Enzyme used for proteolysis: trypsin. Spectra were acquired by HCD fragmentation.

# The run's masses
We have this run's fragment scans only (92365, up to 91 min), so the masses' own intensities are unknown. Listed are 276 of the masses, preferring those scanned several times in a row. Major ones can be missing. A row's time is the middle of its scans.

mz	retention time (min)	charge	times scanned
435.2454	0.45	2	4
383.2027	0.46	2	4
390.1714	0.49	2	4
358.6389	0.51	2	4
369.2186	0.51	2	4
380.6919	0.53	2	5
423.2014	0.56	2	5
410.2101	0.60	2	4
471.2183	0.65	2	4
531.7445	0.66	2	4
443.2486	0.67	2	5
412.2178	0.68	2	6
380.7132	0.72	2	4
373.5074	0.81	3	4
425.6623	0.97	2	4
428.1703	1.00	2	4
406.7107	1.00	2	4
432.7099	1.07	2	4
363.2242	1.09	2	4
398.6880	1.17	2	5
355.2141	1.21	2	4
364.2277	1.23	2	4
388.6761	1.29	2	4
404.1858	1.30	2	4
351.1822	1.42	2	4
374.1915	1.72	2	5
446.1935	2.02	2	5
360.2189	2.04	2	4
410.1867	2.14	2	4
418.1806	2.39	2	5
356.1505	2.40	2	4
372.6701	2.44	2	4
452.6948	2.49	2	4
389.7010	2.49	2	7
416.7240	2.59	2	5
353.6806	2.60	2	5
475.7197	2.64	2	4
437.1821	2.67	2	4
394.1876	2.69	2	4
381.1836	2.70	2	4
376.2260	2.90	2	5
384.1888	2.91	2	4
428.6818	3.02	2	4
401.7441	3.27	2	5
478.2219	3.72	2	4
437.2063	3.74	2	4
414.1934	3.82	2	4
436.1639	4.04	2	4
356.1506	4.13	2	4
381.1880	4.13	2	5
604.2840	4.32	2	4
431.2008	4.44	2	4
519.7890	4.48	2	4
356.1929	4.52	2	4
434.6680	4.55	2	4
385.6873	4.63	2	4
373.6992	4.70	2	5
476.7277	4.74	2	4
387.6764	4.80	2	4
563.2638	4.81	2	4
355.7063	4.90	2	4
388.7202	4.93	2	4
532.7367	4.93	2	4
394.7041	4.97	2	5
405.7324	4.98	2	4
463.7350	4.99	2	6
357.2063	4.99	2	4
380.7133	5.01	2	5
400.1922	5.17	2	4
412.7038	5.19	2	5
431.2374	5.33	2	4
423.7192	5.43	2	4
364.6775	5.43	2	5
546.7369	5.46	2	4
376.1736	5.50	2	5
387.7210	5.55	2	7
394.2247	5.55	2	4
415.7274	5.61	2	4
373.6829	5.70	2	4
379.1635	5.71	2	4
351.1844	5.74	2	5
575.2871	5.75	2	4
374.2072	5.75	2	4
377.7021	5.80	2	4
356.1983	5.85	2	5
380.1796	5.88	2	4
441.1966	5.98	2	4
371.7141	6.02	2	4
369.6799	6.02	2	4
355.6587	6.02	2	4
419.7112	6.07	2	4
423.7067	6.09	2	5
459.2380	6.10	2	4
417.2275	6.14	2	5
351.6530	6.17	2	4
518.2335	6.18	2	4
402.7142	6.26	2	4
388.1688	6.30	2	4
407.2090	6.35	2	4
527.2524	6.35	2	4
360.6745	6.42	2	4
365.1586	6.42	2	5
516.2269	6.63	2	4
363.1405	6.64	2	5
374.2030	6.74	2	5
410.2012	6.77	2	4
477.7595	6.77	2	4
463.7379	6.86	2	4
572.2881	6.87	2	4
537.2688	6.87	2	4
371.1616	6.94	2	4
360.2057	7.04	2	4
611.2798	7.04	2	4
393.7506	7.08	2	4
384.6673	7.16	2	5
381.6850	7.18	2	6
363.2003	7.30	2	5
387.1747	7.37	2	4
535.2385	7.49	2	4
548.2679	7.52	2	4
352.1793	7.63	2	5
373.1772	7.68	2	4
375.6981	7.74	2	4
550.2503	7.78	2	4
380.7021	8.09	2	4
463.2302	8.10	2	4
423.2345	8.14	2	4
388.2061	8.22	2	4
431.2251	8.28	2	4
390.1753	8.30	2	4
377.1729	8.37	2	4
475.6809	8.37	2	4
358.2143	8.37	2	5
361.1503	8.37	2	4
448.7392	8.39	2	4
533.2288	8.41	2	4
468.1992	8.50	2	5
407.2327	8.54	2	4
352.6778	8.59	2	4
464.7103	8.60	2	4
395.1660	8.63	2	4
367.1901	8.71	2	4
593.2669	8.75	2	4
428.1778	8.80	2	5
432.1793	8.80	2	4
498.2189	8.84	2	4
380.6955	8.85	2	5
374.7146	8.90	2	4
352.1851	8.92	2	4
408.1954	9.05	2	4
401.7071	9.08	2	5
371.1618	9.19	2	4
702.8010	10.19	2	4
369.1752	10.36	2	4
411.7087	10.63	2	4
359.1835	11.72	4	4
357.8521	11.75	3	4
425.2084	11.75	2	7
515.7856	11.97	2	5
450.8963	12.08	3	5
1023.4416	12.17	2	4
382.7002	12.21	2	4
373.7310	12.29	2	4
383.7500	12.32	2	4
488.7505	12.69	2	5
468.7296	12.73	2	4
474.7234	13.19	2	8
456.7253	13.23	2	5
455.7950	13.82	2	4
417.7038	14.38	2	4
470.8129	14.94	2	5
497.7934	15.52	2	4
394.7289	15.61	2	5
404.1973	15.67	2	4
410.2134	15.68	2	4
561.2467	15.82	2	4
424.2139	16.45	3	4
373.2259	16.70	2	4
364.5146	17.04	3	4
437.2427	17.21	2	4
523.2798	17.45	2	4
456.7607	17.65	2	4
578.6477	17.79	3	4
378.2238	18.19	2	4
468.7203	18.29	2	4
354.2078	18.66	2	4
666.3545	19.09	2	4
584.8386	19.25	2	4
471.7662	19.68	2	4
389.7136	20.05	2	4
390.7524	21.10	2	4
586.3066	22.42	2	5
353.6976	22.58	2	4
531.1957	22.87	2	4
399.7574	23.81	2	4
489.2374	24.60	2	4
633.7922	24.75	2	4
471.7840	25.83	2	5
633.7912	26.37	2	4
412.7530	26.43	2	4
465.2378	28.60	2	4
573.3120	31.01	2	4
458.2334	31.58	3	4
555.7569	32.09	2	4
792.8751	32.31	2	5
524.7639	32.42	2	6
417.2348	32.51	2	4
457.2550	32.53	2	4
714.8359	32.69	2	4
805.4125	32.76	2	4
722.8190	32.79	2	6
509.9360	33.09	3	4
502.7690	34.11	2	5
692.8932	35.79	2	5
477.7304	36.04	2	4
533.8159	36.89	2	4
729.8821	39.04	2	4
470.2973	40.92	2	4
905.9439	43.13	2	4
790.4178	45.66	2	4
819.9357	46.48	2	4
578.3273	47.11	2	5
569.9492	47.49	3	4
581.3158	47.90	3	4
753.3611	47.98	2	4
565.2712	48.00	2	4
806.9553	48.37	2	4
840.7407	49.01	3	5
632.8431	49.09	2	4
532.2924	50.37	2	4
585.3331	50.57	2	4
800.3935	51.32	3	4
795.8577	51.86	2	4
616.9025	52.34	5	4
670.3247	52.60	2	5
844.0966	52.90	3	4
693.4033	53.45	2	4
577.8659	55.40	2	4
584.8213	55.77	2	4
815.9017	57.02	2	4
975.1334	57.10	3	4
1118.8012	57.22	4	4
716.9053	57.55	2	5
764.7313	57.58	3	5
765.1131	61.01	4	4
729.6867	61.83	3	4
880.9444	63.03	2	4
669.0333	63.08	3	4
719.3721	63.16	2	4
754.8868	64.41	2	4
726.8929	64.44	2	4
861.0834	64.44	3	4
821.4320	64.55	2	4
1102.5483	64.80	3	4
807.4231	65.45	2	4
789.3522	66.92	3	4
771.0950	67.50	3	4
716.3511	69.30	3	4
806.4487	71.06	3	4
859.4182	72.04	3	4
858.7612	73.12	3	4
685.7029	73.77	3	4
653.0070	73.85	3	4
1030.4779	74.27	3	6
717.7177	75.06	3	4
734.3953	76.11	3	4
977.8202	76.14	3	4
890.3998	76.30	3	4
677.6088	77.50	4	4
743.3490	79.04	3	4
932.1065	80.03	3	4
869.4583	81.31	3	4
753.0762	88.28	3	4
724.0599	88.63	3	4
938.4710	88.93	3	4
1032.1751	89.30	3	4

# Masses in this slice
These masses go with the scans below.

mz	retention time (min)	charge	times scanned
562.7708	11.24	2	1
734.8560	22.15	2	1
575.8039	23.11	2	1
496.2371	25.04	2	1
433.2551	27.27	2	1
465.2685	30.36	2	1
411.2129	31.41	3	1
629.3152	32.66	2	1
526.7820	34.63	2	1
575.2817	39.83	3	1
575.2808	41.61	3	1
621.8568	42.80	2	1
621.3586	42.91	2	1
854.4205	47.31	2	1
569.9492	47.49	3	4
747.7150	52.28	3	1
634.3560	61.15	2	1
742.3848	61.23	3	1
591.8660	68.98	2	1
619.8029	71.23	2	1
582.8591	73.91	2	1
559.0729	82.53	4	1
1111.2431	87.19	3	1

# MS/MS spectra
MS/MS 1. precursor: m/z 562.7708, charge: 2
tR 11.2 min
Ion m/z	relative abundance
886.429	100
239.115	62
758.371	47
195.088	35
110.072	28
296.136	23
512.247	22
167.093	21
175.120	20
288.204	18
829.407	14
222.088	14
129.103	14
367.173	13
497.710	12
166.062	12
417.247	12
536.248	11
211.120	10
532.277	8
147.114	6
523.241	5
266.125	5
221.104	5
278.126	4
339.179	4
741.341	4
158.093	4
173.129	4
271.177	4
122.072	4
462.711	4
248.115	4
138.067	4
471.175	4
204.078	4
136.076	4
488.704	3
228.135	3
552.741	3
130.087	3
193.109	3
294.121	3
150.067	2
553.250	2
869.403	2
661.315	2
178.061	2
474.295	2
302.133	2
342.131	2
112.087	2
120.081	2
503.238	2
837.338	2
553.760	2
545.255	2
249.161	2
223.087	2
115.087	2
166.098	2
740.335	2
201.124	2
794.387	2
Matched peaks: 175.120 y1, 288.204 y2, 417.247 y3, 532.277 y4, 661.315 y5, 758.371 y6, 829.407 y7, 886.429 y8, 512.247 y9²⁺, 239.115 b2, 296.136 b3, 367.173 b4, 837.338 b8, 158.093 y1-NH3, 271.177 y2-NH3, 741.341 y6-NH3, 869.403 y8-NH3, 503.238 y9-H2O²⁺, 221.104 b2-H2O, 278.126 b3-H2O, 211.120 a2, 339.179 a4, 167.093 internal HG-CO, 195.088 internal HG, 266.125 internal HGA, 342.131 internal PED, 471.175 internal PEDE, 110.072 immonium H, 112.087 immonium R-NH3
Assignment: THGAPEDEIR (confident)

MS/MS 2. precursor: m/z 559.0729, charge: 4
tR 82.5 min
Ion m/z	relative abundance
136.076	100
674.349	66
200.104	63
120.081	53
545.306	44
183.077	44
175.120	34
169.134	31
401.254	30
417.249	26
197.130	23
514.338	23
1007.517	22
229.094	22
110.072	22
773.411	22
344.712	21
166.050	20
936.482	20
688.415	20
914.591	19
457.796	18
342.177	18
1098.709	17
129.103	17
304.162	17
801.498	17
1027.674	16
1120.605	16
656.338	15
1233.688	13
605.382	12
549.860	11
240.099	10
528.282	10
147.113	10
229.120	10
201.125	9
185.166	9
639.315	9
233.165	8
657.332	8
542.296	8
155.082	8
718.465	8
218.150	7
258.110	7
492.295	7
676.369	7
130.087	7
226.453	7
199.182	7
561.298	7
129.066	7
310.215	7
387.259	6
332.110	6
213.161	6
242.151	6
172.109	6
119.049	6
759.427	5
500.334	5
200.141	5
Matched peaks: 175.120 y1, 304.162 y2, 417.249 y3, 545.306 y4, 674.349 y5, 773.411 y6, 936.482 y7, 1007.517 y8, 1120.605 y9, 1233.688 y10, 200.104 b2, 528.282 y4-NH3, 656.338 y5-H2O, 183.077 b2-NH3, 172.109 a2, 169.134 internal PV-CO, 185.166 internal VL-CO, 197.130 internal PV, 201.125 internal VE-CO, 213.161 internal VL, 229.120 internal VE, 240.099 internal EQ-H2O, 242.151 internal LQ, 258.110 internal EQ, 310.215 internal PVL, 492.295 internal LLQH, 688.415 internal PVLLQH, 110.072 immonium H, 136.076 immonium Y
Assignment: AQPVLLQHLLLAYVEQLER (confident)

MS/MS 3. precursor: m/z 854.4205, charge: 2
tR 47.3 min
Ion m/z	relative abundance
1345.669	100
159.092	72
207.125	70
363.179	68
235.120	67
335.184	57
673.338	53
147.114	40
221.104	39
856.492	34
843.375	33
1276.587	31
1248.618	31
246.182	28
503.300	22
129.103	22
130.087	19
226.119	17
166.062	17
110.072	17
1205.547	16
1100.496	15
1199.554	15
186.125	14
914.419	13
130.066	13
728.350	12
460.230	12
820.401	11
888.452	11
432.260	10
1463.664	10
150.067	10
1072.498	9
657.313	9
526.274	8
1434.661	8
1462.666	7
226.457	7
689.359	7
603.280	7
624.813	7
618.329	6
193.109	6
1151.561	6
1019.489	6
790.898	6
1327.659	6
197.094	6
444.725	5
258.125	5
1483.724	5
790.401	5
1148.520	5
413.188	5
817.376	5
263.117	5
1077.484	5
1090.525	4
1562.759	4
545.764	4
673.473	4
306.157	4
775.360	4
Matched peaks: 147.114 y1, 246.182 y2, 432.260 y3, 503.300 y4, 618.329 y5, 689.359 y6, 820.401 y7, 1151.561 y10, 1248.618 y11, 624.813 y11²⁺, 1345.669 y12, 673.338 y12²⁺, 790.401 y14²⁺, 226.119 b3, 363.179 b4, 460.230 b5, 775.360 b8, 888.452 b9, 444.725 b9²⁺, 1019.489 b10, 1090.525 b11, 545.764 b11²⁺, 1205.547 b12, 603.280 b12²⁺, 1276.587 b13, 1462.666 b14, 129.103 y1-H2O, 130.087 y1-NH3, 1327.659 y12-H2O, 1562.759 y14-NH3, 335.184 a4, 207.125 internal PH-CO, 235.120 internal PH, 258.125 internal AW, 306.157 internal APH, 413.188 internal PPSM, 526.274 internal PPSML, 657.313 internal PPSMLM, 110.072 immonium H, 159.092 immonium W, 790.898 y14²⁺ iso1, 1463.664 b14 iso1
Assignment: GAPHPPSMLMADAWVK (confident)

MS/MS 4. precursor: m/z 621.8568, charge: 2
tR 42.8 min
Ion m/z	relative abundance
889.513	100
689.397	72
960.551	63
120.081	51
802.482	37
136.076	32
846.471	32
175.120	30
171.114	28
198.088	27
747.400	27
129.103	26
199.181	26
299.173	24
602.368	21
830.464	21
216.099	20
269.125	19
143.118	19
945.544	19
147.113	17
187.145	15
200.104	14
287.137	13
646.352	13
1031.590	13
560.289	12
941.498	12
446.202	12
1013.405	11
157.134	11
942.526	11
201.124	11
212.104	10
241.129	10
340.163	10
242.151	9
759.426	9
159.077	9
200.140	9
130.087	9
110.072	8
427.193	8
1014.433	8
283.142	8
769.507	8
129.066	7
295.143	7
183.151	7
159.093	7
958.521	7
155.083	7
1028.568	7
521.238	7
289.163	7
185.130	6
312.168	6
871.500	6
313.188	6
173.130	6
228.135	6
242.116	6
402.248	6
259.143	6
Matched peaks: 147.113 y1, 759.426 y6, 830.464 y7, 958.521 y8, 171.114 b2, 129.103 y1-H2O, 130.087 y1-NH3, 941.498 y8-NH3, 143.118 a2
Assignment: VAIQALQEIEK isolated at M+1 (fairly confident)

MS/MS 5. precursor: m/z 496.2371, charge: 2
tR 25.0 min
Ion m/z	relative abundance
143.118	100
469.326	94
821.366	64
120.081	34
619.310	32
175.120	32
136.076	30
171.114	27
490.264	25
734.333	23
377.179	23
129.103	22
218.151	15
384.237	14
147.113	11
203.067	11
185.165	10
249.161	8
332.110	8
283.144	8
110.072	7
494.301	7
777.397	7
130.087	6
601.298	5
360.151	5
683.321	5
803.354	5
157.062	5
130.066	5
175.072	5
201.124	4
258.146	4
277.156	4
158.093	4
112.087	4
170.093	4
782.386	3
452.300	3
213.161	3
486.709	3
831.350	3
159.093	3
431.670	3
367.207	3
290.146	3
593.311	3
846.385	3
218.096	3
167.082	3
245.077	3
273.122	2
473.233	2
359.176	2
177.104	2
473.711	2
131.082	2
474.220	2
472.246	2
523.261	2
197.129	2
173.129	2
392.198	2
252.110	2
Matched peaks: 175.120 y1, 290.146 y2, 377.179 y3, 490.264 y4, 619.310 y5, 734.333 y6, 821.366 y7, 171.114 b2, 258.146 b3, 158.093 y1-NH3, 273.122 y2-NH3, 360.151 y3-NH3, 473.233 y4-NH3, 601.298 y5-H2O, 803.354 y7-H2O, 143.118 a2, 173.129 internal LS-CO, 175.072 internal SD-CO, 201.124 internal LS, 203.067 internal SD, 245.077 internal DE, 332.110 internal SDE, 112.087 immonium R-NH3
Assignment: GLSDEISDR (confident)

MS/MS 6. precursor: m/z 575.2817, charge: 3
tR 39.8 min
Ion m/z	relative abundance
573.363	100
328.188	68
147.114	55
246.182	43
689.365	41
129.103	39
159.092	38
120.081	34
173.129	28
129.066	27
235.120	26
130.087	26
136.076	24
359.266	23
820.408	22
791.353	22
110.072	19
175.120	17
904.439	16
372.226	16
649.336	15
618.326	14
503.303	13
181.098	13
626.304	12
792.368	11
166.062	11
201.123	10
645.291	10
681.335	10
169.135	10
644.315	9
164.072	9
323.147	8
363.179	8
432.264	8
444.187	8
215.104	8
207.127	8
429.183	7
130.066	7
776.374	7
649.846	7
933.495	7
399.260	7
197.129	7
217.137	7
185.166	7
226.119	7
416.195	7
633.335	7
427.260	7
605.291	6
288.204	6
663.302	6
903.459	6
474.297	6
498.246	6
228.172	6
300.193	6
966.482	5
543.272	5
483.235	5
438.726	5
Relative to scan 3, this peptide measures about 16.00 Da heavier. Shared peaks include that scan's b4, y1, y2, y3, y4, y5, y6 and y7. Moved by the same mass, divided by the ion's charge: scan 3's b8 to 791.353, b9 to 904.439, y12²⁺ to 681.335.
Matched peaks: 147.114 y1, 246.182 y2, 432.264 y3, 503.303 y4, 618.326 y5, 689.365 y6, 820.408 y7, 933.495 y8, 681.335 y12²⁺, 129.066 b2, 226.119 b3, 363.179 b4, 644.315 b7, 791.353 b8, 904.439 b9, 129.103 y1-H2O, 130.087 y1-NH3, 228.172 y2-H2O, 649.336 y12-CH4SO²⁺, 626.304 b7-H2O, 429.183 internal PPSM[+15.9949], 444.187 internal ADAW, 110.072 immonium H, 159.092 immonium W
Assignment: GAPHPPSM[+15.9949]LMADAWVK (confident)

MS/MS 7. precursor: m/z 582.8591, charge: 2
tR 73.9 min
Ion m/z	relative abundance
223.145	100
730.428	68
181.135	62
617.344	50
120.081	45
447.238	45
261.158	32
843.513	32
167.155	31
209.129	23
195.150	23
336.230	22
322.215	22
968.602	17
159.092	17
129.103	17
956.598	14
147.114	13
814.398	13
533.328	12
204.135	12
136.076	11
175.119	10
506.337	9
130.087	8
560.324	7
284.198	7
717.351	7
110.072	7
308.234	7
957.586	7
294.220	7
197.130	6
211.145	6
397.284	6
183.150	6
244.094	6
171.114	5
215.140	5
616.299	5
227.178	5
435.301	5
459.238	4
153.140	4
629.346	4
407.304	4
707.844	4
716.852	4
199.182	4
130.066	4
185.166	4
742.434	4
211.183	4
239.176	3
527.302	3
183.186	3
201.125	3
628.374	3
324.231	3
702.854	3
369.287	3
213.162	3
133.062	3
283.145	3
Matched peaks: 147.114 y1, 204.135 y2, 261.158 y3, 447.238 y4, 560.324 y5, 629.346 y6, 742.434 y7, 968.602 y9, 533.328 y10²⁺, 197.130 b2, 129.103 y1-H2O, 130.087 y1-NH3, 324.231 internal PLI, 506.337 internal PLILS[-18.0106], 159.092 immonium W
Assignment: VPLILS[-18.0106]IWGGK (fairly confident)

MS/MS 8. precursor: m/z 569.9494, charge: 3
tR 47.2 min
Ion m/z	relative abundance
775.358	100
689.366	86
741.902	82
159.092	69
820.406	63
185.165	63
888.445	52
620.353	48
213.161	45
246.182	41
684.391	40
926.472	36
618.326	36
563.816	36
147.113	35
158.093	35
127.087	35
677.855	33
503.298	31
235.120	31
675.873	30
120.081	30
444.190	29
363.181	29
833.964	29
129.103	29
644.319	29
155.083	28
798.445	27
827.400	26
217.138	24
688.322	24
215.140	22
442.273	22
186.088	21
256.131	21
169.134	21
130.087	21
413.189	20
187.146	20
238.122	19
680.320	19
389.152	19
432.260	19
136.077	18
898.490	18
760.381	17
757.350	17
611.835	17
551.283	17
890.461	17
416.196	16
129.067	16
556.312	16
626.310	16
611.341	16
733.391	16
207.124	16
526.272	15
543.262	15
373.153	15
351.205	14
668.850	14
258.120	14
The same neutral mass as scan 3, at another charge and at about the same time. Recurring here: that scan's b9, y1, y2, y3, y4, y5, y6 and y7.
Matched peaks: 147.113 y1, 246.182 y2, 432.260 y3, 503.298 y4, 618.326 y5, 689.366 y6, 820.406 y7, 129.067 b2, 363.181 b4, 644.319 b7, 775.358 b8, 888.445 b9, 129.103 y1-H2O, 130.087 y1-NH3, 626.310 b7-H2O, 757.350 b8-H2O, 373.153 internal DAW, 389.152 internal MADA, 413.189 internal PPSM, 444.190 internal ADAW, 526.272 internal PPSML, 159.092 immonium W
Assignment: GAPHPPSMLMADAWVK (confident)

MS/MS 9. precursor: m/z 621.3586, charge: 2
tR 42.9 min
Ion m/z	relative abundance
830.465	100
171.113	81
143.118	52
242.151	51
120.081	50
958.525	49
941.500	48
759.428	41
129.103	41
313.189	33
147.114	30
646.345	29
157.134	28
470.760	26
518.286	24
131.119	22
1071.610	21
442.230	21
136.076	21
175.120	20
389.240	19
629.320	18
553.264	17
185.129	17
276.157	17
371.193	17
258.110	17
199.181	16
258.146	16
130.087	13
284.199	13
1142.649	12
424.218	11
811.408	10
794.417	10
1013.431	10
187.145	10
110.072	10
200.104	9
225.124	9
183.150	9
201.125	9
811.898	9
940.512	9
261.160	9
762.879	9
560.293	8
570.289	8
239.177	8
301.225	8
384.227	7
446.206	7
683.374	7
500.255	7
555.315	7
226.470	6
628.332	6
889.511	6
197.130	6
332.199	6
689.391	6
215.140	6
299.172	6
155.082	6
Matched peaks: 147.114 y1, 276.157 y2, 389.240 y3, 518.286 y4, 646.345 y5, 759.428 y6, 830.465 y7, 958.525 y8, 1071.610 y9, 1142.649 y10, 171.113 b2, 284.199 b3, 129.103 y1-H2O, 130.087 y1-NH3, 258.146 y2-H2O, 628.332 y5-H2O, 629.320 y5-NH3, 940.512 y8-H2O, 941.500 y8-NH3, 470.760 y8-H2O²⁺, 143.118 a2, 157.134 internal AI-CO, 185.129 internal AI, 200.104 internal QA, 242.151 internal IQ, 258.110 internal QE, 313.189 internal AIQ, 371.193 internal LQE, 384.227 internal AIQA, 442.230 internal ALQE
Assignment: VAIQALQEIEK (confident)

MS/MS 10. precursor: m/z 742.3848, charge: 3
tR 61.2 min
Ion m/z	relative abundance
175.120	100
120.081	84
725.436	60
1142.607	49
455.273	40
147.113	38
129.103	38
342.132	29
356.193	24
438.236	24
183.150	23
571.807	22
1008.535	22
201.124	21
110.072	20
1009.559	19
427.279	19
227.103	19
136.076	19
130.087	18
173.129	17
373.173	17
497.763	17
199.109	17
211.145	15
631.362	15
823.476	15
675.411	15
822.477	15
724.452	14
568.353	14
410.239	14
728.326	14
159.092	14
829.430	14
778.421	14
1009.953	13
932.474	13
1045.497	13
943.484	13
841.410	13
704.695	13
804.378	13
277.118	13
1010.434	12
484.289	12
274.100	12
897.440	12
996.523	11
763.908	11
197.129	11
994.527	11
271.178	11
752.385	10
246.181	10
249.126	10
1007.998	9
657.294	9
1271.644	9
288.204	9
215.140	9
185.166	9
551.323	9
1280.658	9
Matched peaks: 147.113 y1, 246.181 y2, 804.378 y7, 932.474 y8, 1142.607 y10, 571.807 y10²⁺, 1271.644 y11, 763.908 y14²⁺, 829.430 y15²⁺, 1007.998 y18²⁺, 704.695 y19³⁺, 211.145 b2, 841.410 b8, 129.103 y1-H2O, 130.087 y1-NH3, 183.150 a2, 342.132 internal PDE, 657.294 internal PDEIMA
Assignment: IPDEIMAALEPIKDNEEAVK (confident)

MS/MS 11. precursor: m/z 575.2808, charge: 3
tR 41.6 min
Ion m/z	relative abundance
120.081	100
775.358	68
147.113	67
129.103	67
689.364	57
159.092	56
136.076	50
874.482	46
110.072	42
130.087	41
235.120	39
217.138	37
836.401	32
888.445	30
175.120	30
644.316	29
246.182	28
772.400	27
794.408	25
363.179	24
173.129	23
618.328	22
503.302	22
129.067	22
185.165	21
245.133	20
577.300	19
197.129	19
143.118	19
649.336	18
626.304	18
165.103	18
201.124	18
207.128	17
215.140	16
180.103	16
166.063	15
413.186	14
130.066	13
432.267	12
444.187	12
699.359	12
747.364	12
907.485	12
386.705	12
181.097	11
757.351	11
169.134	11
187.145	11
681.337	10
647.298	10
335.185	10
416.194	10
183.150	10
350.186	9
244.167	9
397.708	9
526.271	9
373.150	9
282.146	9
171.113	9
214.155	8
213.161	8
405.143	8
Same precursor as scan 6, but 2 min later. A modification may sit on another residue here, which would move the fragments between the two sites. Recurring here: that scan's b7, y1, y2, y3, y4, y5, y6 and y12²⁺.
Matched peaks: 147.113 y1, 246.182 y2, 432.267 y3, 503.302 y4, 618.328 y5, 689.364 y6, 836.401 y7, 681.337 y12²⁺, 129.067 b2, 363.179 b4, 644.316 b7, 775.358 b8, 888.445 b9, 129.103 y1-H2O, 130.087 y1-NH3, 772.400 y7-CH4SO, 649.336 y12-CH4SO²⁺, 626.304 b7-H2O, 757.351 b8-H2O, 335.185 a4, 747.364 a8, 282.146 internal PPS, 373.150 internal DAW, 405.143 internal M[+15.9949]ADA, 413.186 internal PPSM, 444.187 internal ADAW, 526.271 internal PPSML, 647.298 internal PHPPSM, 110.072 immonium H, 159.092 immonium W
Assignment: GAPHPPSMLM[+15.9949]ADAWVK (confident)

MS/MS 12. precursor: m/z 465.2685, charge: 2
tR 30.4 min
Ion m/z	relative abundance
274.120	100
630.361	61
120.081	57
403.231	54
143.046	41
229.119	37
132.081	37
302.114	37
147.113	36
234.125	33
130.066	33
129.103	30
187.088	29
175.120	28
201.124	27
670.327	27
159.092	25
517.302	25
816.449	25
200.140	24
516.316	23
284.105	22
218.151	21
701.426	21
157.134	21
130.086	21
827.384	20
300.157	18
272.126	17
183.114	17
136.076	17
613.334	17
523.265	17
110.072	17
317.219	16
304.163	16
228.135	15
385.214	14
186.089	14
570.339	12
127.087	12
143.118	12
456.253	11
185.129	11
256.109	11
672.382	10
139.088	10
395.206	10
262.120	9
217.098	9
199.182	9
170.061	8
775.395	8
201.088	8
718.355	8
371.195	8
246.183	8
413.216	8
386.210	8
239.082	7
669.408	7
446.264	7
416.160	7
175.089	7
Matched peaks: 147.113 y1, 246.183 y2, 317.219 y3, 446.264 y4, 517.302 y5, 701.426 y7, 816.449 y8, 229.119 b2, 300.157 b3, 129.103 y1-H2O, 130.086 y1-NH3, 201.124 a2
Assignment: LDAIAEAVK (confident)
Probably co-isolated: DWNIGQAK [z=2] - 218.151 y2, 302.114 b2, 403.231 y4, 416.160 b3, 516.316 y5, 630.361 y6

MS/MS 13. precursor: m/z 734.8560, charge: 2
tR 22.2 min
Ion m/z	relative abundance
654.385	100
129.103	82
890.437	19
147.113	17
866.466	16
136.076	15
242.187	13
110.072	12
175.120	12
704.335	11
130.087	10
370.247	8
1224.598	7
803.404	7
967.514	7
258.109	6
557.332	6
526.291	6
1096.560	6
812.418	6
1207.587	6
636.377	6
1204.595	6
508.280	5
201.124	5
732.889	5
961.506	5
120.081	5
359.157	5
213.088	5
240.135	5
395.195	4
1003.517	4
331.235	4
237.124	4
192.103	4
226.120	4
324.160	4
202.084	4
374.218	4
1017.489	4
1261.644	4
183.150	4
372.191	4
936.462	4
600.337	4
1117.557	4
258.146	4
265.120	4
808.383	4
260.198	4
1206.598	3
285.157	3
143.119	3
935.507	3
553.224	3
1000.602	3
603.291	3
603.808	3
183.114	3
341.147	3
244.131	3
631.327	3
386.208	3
Matched peaks: 175.120 y1, 374.218 y3, 603.291 y5, 704.335 y6, 803.404 y7, 890.437 y8, 1003.517 y9, 1117.557 y10, 1204.595 y11, 265.120 b2, 237.124 a2, 324.160 a3, 136.076 immonium Y
Assignment: YTSNLSVTNDQAR (confident)

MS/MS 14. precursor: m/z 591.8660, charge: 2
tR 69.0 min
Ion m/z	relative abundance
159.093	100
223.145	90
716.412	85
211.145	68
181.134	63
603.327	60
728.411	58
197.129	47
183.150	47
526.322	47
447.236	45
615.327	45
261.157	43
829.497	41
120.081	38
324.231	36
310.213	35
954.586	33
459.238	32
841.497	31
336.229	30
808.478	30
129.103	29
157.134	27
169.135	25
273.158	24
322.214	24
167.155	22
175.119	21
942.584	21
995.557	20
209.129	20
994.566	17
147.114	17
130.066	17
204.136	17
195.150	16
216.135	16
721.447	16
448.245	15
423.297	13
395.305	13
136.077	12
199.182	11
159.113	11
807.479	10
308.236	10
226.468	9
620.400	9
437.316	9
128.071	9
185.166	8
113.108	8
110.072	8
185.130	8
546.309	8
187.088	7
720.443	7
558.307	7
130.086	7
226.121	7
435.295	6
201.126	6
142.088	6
Against scan 7, this peptide measures about 18.01 Da heavier. The peaks in common include scan 7's b2, y1, y2, y3 and y4.
Matched peaks: 147.114 y1, 204.136 y2, 261.157 y3, 447.236 y4, 197.129 b2, 310.213 b3, 423.297 b4, 129.103 y1-H2O, 130.086 y1-NH3, 169.135 a2, 395.305 a4, 324.231 internal PLI, 437.316 internal PLIL, 159.093 immonium W
Assignment: VPLILSIWGGK (confident)

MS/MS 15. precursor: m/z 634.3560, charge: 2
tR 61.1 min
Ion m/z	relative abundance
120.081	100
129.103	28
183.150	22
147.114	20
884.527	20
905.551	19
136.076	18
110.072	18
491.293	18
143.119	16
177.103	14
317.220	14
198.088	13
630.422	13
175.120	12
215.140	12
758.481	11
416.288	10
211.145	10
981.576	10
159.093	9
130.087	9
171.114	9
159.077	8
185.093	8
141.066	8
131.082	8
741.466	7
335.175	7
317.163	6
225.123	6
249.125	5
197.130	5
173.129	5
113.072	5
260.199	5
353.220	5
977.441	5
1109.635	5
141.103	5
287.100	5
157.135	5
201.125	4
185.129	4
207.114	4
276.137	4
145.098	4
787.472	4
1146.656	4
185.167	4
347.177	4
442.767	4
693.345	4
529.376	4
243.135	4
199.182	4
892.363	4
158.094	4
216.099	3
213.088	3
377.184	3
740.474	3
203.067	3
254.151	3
Matched peaks: 147.114 y1, 260.199 y2, 317.220 y3, 416.288 y4, 529.376 y5, 630.422 y6, 758.481 y7, 905.551 y8, 1109.635 y10, 159.077 b2, 216.099 b3, 129.103 y1-H2O, 130.087 y1-NH3, 740.474 y7-H2O, 141.066 b2-H2O, 198.088 b3-H2O, 131.082 a2, 143.119 internal GL-CO, 171.114 internal GL, 197.130 internal TI-H2O, 215.140 internal TI, 276.137 internal FQ, 377.184 internal FQT, 120.081 immonium F
Assignment: GTGFFQTIVGLK (confident)

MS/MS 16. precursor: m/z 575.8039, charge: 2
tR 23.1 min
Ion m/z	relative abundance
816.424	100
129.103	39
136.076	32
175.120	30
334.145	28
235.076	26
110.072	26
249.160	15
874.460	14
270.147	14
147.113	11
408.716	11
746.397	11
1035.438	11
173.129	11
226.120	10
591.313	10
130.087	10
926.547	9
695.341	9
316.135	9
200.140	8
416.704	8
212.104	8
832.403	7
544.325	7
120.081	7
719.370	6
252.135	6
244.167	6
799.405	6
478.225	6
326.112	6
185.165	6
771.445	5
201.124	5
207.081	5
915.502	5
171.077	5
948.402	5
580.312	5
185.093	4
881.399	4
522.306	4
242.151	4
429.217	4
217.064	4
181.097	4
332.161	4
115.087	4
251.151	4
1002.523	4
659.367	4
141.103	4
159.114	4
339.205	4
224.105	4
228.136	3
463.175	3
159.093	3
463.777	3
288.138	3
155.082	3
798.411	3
Matched peaks: 175.120 y1, 522.306 y4, 659.367 y5, 746.397 y6, 874.460 y7, 429.217 y7-NH3²⁺, 249.160 a2, 110.072 immonium H, 120.081 immonium F, 136.076 immonium Y
Assignment: YIQSHLFSR (confident)
Probably co-isolated: M[+15.9949]SVPQLTSDR [z=2] - 235.076 b2, 334.145 b3, 478.225 y4, 591.313 y5, 719.370 y6, 816.424 y7, 915.502 y8, 1002.523 y9

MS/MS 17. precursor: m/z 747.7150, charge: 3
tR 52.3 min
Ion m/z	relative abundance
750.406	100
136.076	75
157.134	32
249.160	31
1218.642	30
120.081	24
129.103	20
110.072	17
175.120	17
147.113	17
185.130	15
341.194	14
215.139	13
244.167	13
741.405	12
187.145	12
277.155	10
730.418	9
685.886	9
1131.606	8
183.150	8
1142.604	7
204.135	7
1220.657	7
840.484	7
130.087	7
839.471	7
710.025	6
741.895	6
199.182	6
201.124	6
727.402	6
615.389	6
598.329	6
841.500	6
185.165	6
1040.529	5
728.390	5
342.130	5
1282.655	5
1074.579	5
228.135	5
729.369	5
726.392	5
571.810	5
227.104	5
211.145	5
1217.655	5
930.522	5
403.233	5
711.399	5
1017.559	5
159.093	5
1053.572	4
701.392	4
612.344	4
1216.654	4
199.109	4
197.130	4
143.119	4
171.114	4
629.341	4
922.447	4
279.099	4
Against scan 10, the neutral mass is about 15.99 Da heavier. Recurring here: scan 10's b2, y1, y10 and y10²⁺. Shifted by that mass, divided by the ion's charge: scan 10's y19³⁺ to 710.025.
Matched peaks: 147.113 y1, 1142.604 y10, 571.810 y10²⁺, 728.390 y13²⁺, 710.025 y19³⁺, 211.145 b2, 129.103 y1-H2O, 130.087 y1-NH3, 183.150 a2
Assignment: IPDEIM[+15.9949]AALEPIKDNEEAVK (tentative)
Probably co-isolated: YLSGGSTVDLVLDR [z=2] - 175.120 y1, 277.155 b2, 403.233 y3, 615.389 y5, 1017.559 y9, 1074.579 y10, 1131.606 y11, 1218.642 y12

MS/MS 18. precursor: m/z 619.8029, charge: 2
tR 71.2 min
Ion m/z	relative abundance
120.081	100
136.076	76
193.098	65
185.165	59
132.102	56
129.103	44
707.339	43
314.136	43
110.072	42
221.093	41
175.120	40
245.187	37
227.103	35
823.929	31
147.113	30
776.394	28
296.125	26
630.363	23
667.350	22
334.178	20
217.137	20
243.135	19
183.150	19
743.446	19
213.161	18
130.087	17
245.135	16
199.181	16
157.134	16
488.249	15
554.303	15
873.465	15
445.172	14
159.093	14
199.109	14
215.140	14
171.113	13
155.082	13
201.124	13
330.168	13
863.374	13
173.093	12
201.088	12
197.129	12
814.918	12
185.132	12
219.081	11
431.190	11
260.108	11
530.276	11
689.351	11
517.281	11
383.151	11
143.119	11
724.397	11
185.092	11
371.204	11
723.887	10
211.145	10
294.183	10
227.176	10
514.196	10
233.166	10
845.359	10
Matched peaks: 132.102 y1, 245.187 y2, 689.351 y6, 776.394 y7, 221.093 b2, 334.178 b3, 863.374 b8, 227.176 y2-H2O, 193.098 a2, 296.125 internal ESP-H2O, 314.136 internal ESP, 330.168 internal IES, 136.076 immonium Y
Assignment: GYIESPESMLL (confident)

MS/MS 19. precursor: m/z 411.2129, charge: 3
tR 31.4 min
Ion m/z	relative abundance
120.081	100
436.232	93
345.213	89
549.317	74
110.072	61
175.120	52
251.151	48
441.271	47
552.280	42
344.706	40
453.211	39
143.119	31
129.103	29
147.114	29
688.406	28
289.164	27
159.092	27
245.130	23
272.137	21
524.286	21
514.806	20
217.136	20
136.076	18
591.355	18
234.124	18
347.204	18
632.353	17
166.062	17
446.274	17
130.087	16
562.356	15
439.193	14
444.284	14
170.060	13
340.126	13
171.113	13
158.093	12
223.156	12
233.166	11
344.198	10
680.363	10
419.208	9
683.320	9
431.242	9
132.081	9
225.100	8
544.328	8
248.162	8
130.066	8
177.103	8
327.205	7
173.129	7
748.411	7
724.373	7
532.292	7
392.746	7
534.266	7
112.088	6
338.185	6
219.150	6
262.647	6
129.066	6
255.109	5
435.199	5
Matched peaks: 175.120 y1, 289.164 y2, 436.232 y3, 549.317 y4, 680.363 y5, 251.151 b2, 338.185 b3, 453.211 b4, 552.280 b5, 683.320 b6, 158.093 y1-NH3, 272.137 y2-NH3, 419.208 y3-NH3, 532.292 y4-NH3, 435.199 b4-H2O, 534.266 b5-H2O, 223.156 a2, 524.286 a5, 225.100 internal HS, 340.126 internal HSD, 439.193 internal HSDV, 110.072 immonium H, 112.088 immonium R-NH3, 120.081 immonium F
Assignment: IHSDVMLFNR (fairly confident); VHTDVMLFNR (doubtful)
More than one sequence is compatible with the scan.

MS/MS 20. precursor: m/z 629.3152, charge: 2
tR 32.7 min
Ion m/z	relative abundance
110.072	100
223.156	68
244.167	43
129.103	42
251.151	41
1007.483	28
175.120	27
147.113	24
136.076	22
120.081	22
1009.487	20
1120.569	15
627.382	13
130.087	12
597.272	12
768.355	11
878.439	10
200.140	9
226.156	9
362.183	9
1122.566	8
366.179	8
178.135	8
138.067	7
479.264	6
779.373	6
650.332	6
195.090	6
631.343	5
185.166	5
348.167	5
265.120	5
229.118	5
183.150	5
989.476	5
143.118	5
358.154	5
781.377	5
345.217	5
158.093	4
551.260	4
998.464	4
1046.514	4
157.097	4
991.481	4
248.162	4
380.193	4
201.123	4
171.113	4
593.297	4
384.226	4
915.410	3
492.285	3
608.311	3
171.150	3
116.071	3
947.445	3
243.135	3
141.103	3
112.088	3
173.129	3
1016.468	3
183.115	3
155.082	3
Matched peaks: 175.120 y1, 551.260 y5, 650.332 y6, 779.373 y7, 878.439 y8, 1007.483 y9, 1120.569 y10, 251.151 b2, 380.193 b3, 479.264 b4, 608.311 b5, 158.093 y1-NH3, 989.476 y9-H2O, 362.183 b3-H2O, 223.156 a2, 129.103 internal VG-CO, 157.097 internal VG, 201.123 internal EV-CO, 229.118 internal EV, 243.135 internal LE, 110.072 immonium H, 112.088 immonium R-NH3, 120.081 immonium F
Assignment: HLEVEVGGFDR (confident)

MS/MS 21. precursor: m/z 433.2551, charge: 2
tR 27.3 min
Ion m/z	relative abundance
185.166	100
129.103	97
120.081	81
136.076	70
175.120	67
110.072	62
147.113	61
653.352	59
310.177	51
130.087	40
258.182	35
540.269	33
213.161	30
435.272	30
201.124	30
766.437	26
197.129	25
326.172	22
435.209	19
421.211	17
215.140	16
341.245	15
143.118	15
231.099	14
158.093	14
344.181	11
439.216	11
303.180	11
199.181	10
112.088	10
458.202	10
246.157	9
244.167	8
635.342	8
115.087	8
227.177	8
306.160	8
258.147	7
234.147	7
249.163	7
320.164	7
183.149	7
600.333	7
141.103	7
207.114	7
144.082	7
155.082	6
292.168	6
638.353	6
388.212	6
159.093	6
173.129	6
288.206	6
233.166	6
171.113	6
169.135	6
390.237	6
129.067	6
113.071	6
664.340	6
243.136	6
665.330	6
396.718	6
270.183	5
Matched peaks: 147.113 y1, 310.177 y2, 439.216 y3, 540.269 y4, 653.352 y5, 766.437 y6, 213.161 b2, 129.103 y1-H2O, 130.087 y1-NH3, 292.168 y2-H2O, 421.211 y3-H2O, 635.342 y5-H2O, 185.166 a2, 326.172 internal LTE-H2O, 344.181 internal LTE, 136.076 immonium Y
Assignment: VLLTEYK (fairly confident)

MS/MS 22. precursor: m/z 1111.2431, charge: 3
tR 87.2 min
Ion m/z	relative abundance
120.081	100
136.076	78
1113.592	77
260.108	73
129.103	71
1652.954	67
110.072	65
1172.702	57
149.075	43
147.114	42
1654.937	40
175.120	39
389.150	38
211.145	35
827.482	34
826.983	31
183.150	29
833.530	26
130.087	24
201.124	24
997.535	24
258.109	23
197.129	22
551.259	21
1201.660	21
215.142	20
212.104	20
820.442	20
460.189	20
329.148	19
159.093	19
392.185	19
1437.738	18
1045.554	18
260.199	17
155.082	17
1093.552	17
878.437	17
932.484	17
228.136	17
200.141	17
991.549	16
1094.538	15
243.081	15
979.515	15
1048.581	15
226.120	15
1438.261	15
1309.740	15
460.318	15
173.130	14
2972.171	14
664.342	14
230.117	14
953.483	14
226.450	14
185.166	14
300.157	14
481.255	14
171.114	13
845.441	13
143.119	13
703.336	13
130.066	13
Matched peaks: 147.114 y1, 260.199 y2, 460.318 y4, 1172.702 y10, 1652.954 y14, 826.983 y14²⁺, 260.108 b2, 389.150 b3, 460.189 b4, 129.103 y1-H2O, 130.087 y1-NH3, 243.081 b2-NH3, 258.109 internal AAD, 329.148 internal QEA, 392.185 internal LDY, 481.255 internal PVFH, 110.072 immonium H, 120.081 immonium F, 136.076 immonium Y, 827.482 y14²⁺ iso1
Assignment: MQEAADSLDYIIDTIPVFHPLEPYISLLK (fairly confident)

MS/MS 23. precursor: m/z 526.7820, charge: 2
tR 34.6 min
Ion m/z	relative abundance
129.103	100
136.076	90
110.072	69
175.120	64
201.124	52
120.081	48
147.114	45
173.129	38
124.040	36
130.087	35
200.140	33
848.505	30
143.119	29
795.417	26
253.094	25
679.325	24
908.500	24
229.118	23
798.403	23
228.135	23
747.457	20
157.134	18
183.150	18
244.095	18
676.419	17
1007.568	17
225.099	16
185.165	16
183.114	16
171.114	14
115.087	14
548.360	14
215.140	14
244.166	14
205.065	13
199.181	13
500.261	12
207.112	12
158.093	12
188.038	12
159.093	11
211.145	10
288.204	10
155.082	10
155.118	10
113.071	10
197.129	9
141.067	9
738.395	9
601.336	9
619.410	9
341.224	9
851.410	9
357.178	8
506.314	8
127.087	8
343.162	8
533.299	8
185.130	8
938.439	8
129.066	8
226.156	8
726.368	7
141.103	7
Matched peaks: 175.120 y1, 288.204 y2, 548.360 y4, 676.419 y5, 747.457 y6, 848.505 y7, 205.065 b2, 158.093 y1-NH3, 141.067 b2-CH4SO, 120.081 immonium F
Assignment: GM[+15.9949]TAQFLLR (confident)

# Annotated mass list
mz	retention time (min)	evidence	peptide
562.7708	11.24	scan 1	THGAPEDEIR
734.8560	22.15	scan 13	YTSNLSVTNDQAR
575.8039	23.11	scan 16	YIQSHLFSR
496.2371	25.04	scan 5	GLSDEISDR
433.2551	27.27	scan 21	VLLTEYK
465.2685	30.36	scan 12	LDAIAEAVK
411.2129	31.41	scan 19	IHSDVMLFNR
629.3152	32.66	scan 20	HLEVEVGGFDR
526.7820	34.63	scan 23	GM[+15.9949]TAQFLLR
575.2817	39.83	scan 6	GAPHPPSM[+15.9949]LMADAWVK
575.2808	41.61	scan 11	GAPHPPSMLM[+15.9949]ADAWVK
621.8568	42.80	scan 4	VAIQALQEIEK isolated at M+1
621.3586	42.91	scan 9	VAIQALQEIEK
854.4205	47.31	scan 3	GAPHPPSMLMADAWVK
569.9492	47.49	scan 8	GAPHPPSMLMADAWVK
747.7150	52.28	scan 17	IPDEIM[+15.9949]AALEPIKDNEEAVK (uncertain)
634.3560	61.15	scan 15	GTGFFQTIVGLK
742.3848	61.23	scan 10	IPDEIMAALEPIKDNEEAVK
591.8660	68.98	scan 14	VPLILSIWGGK
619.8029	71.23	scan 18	GYIESPESMLL
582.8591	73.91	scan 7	VPLILS[-18.0106]IWGGK
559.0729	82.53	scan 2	AQPVLLQHLLLAYVEQLER
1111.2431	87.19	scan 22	MQEAADSLDYIIDTIPVFHPLEPYISLLK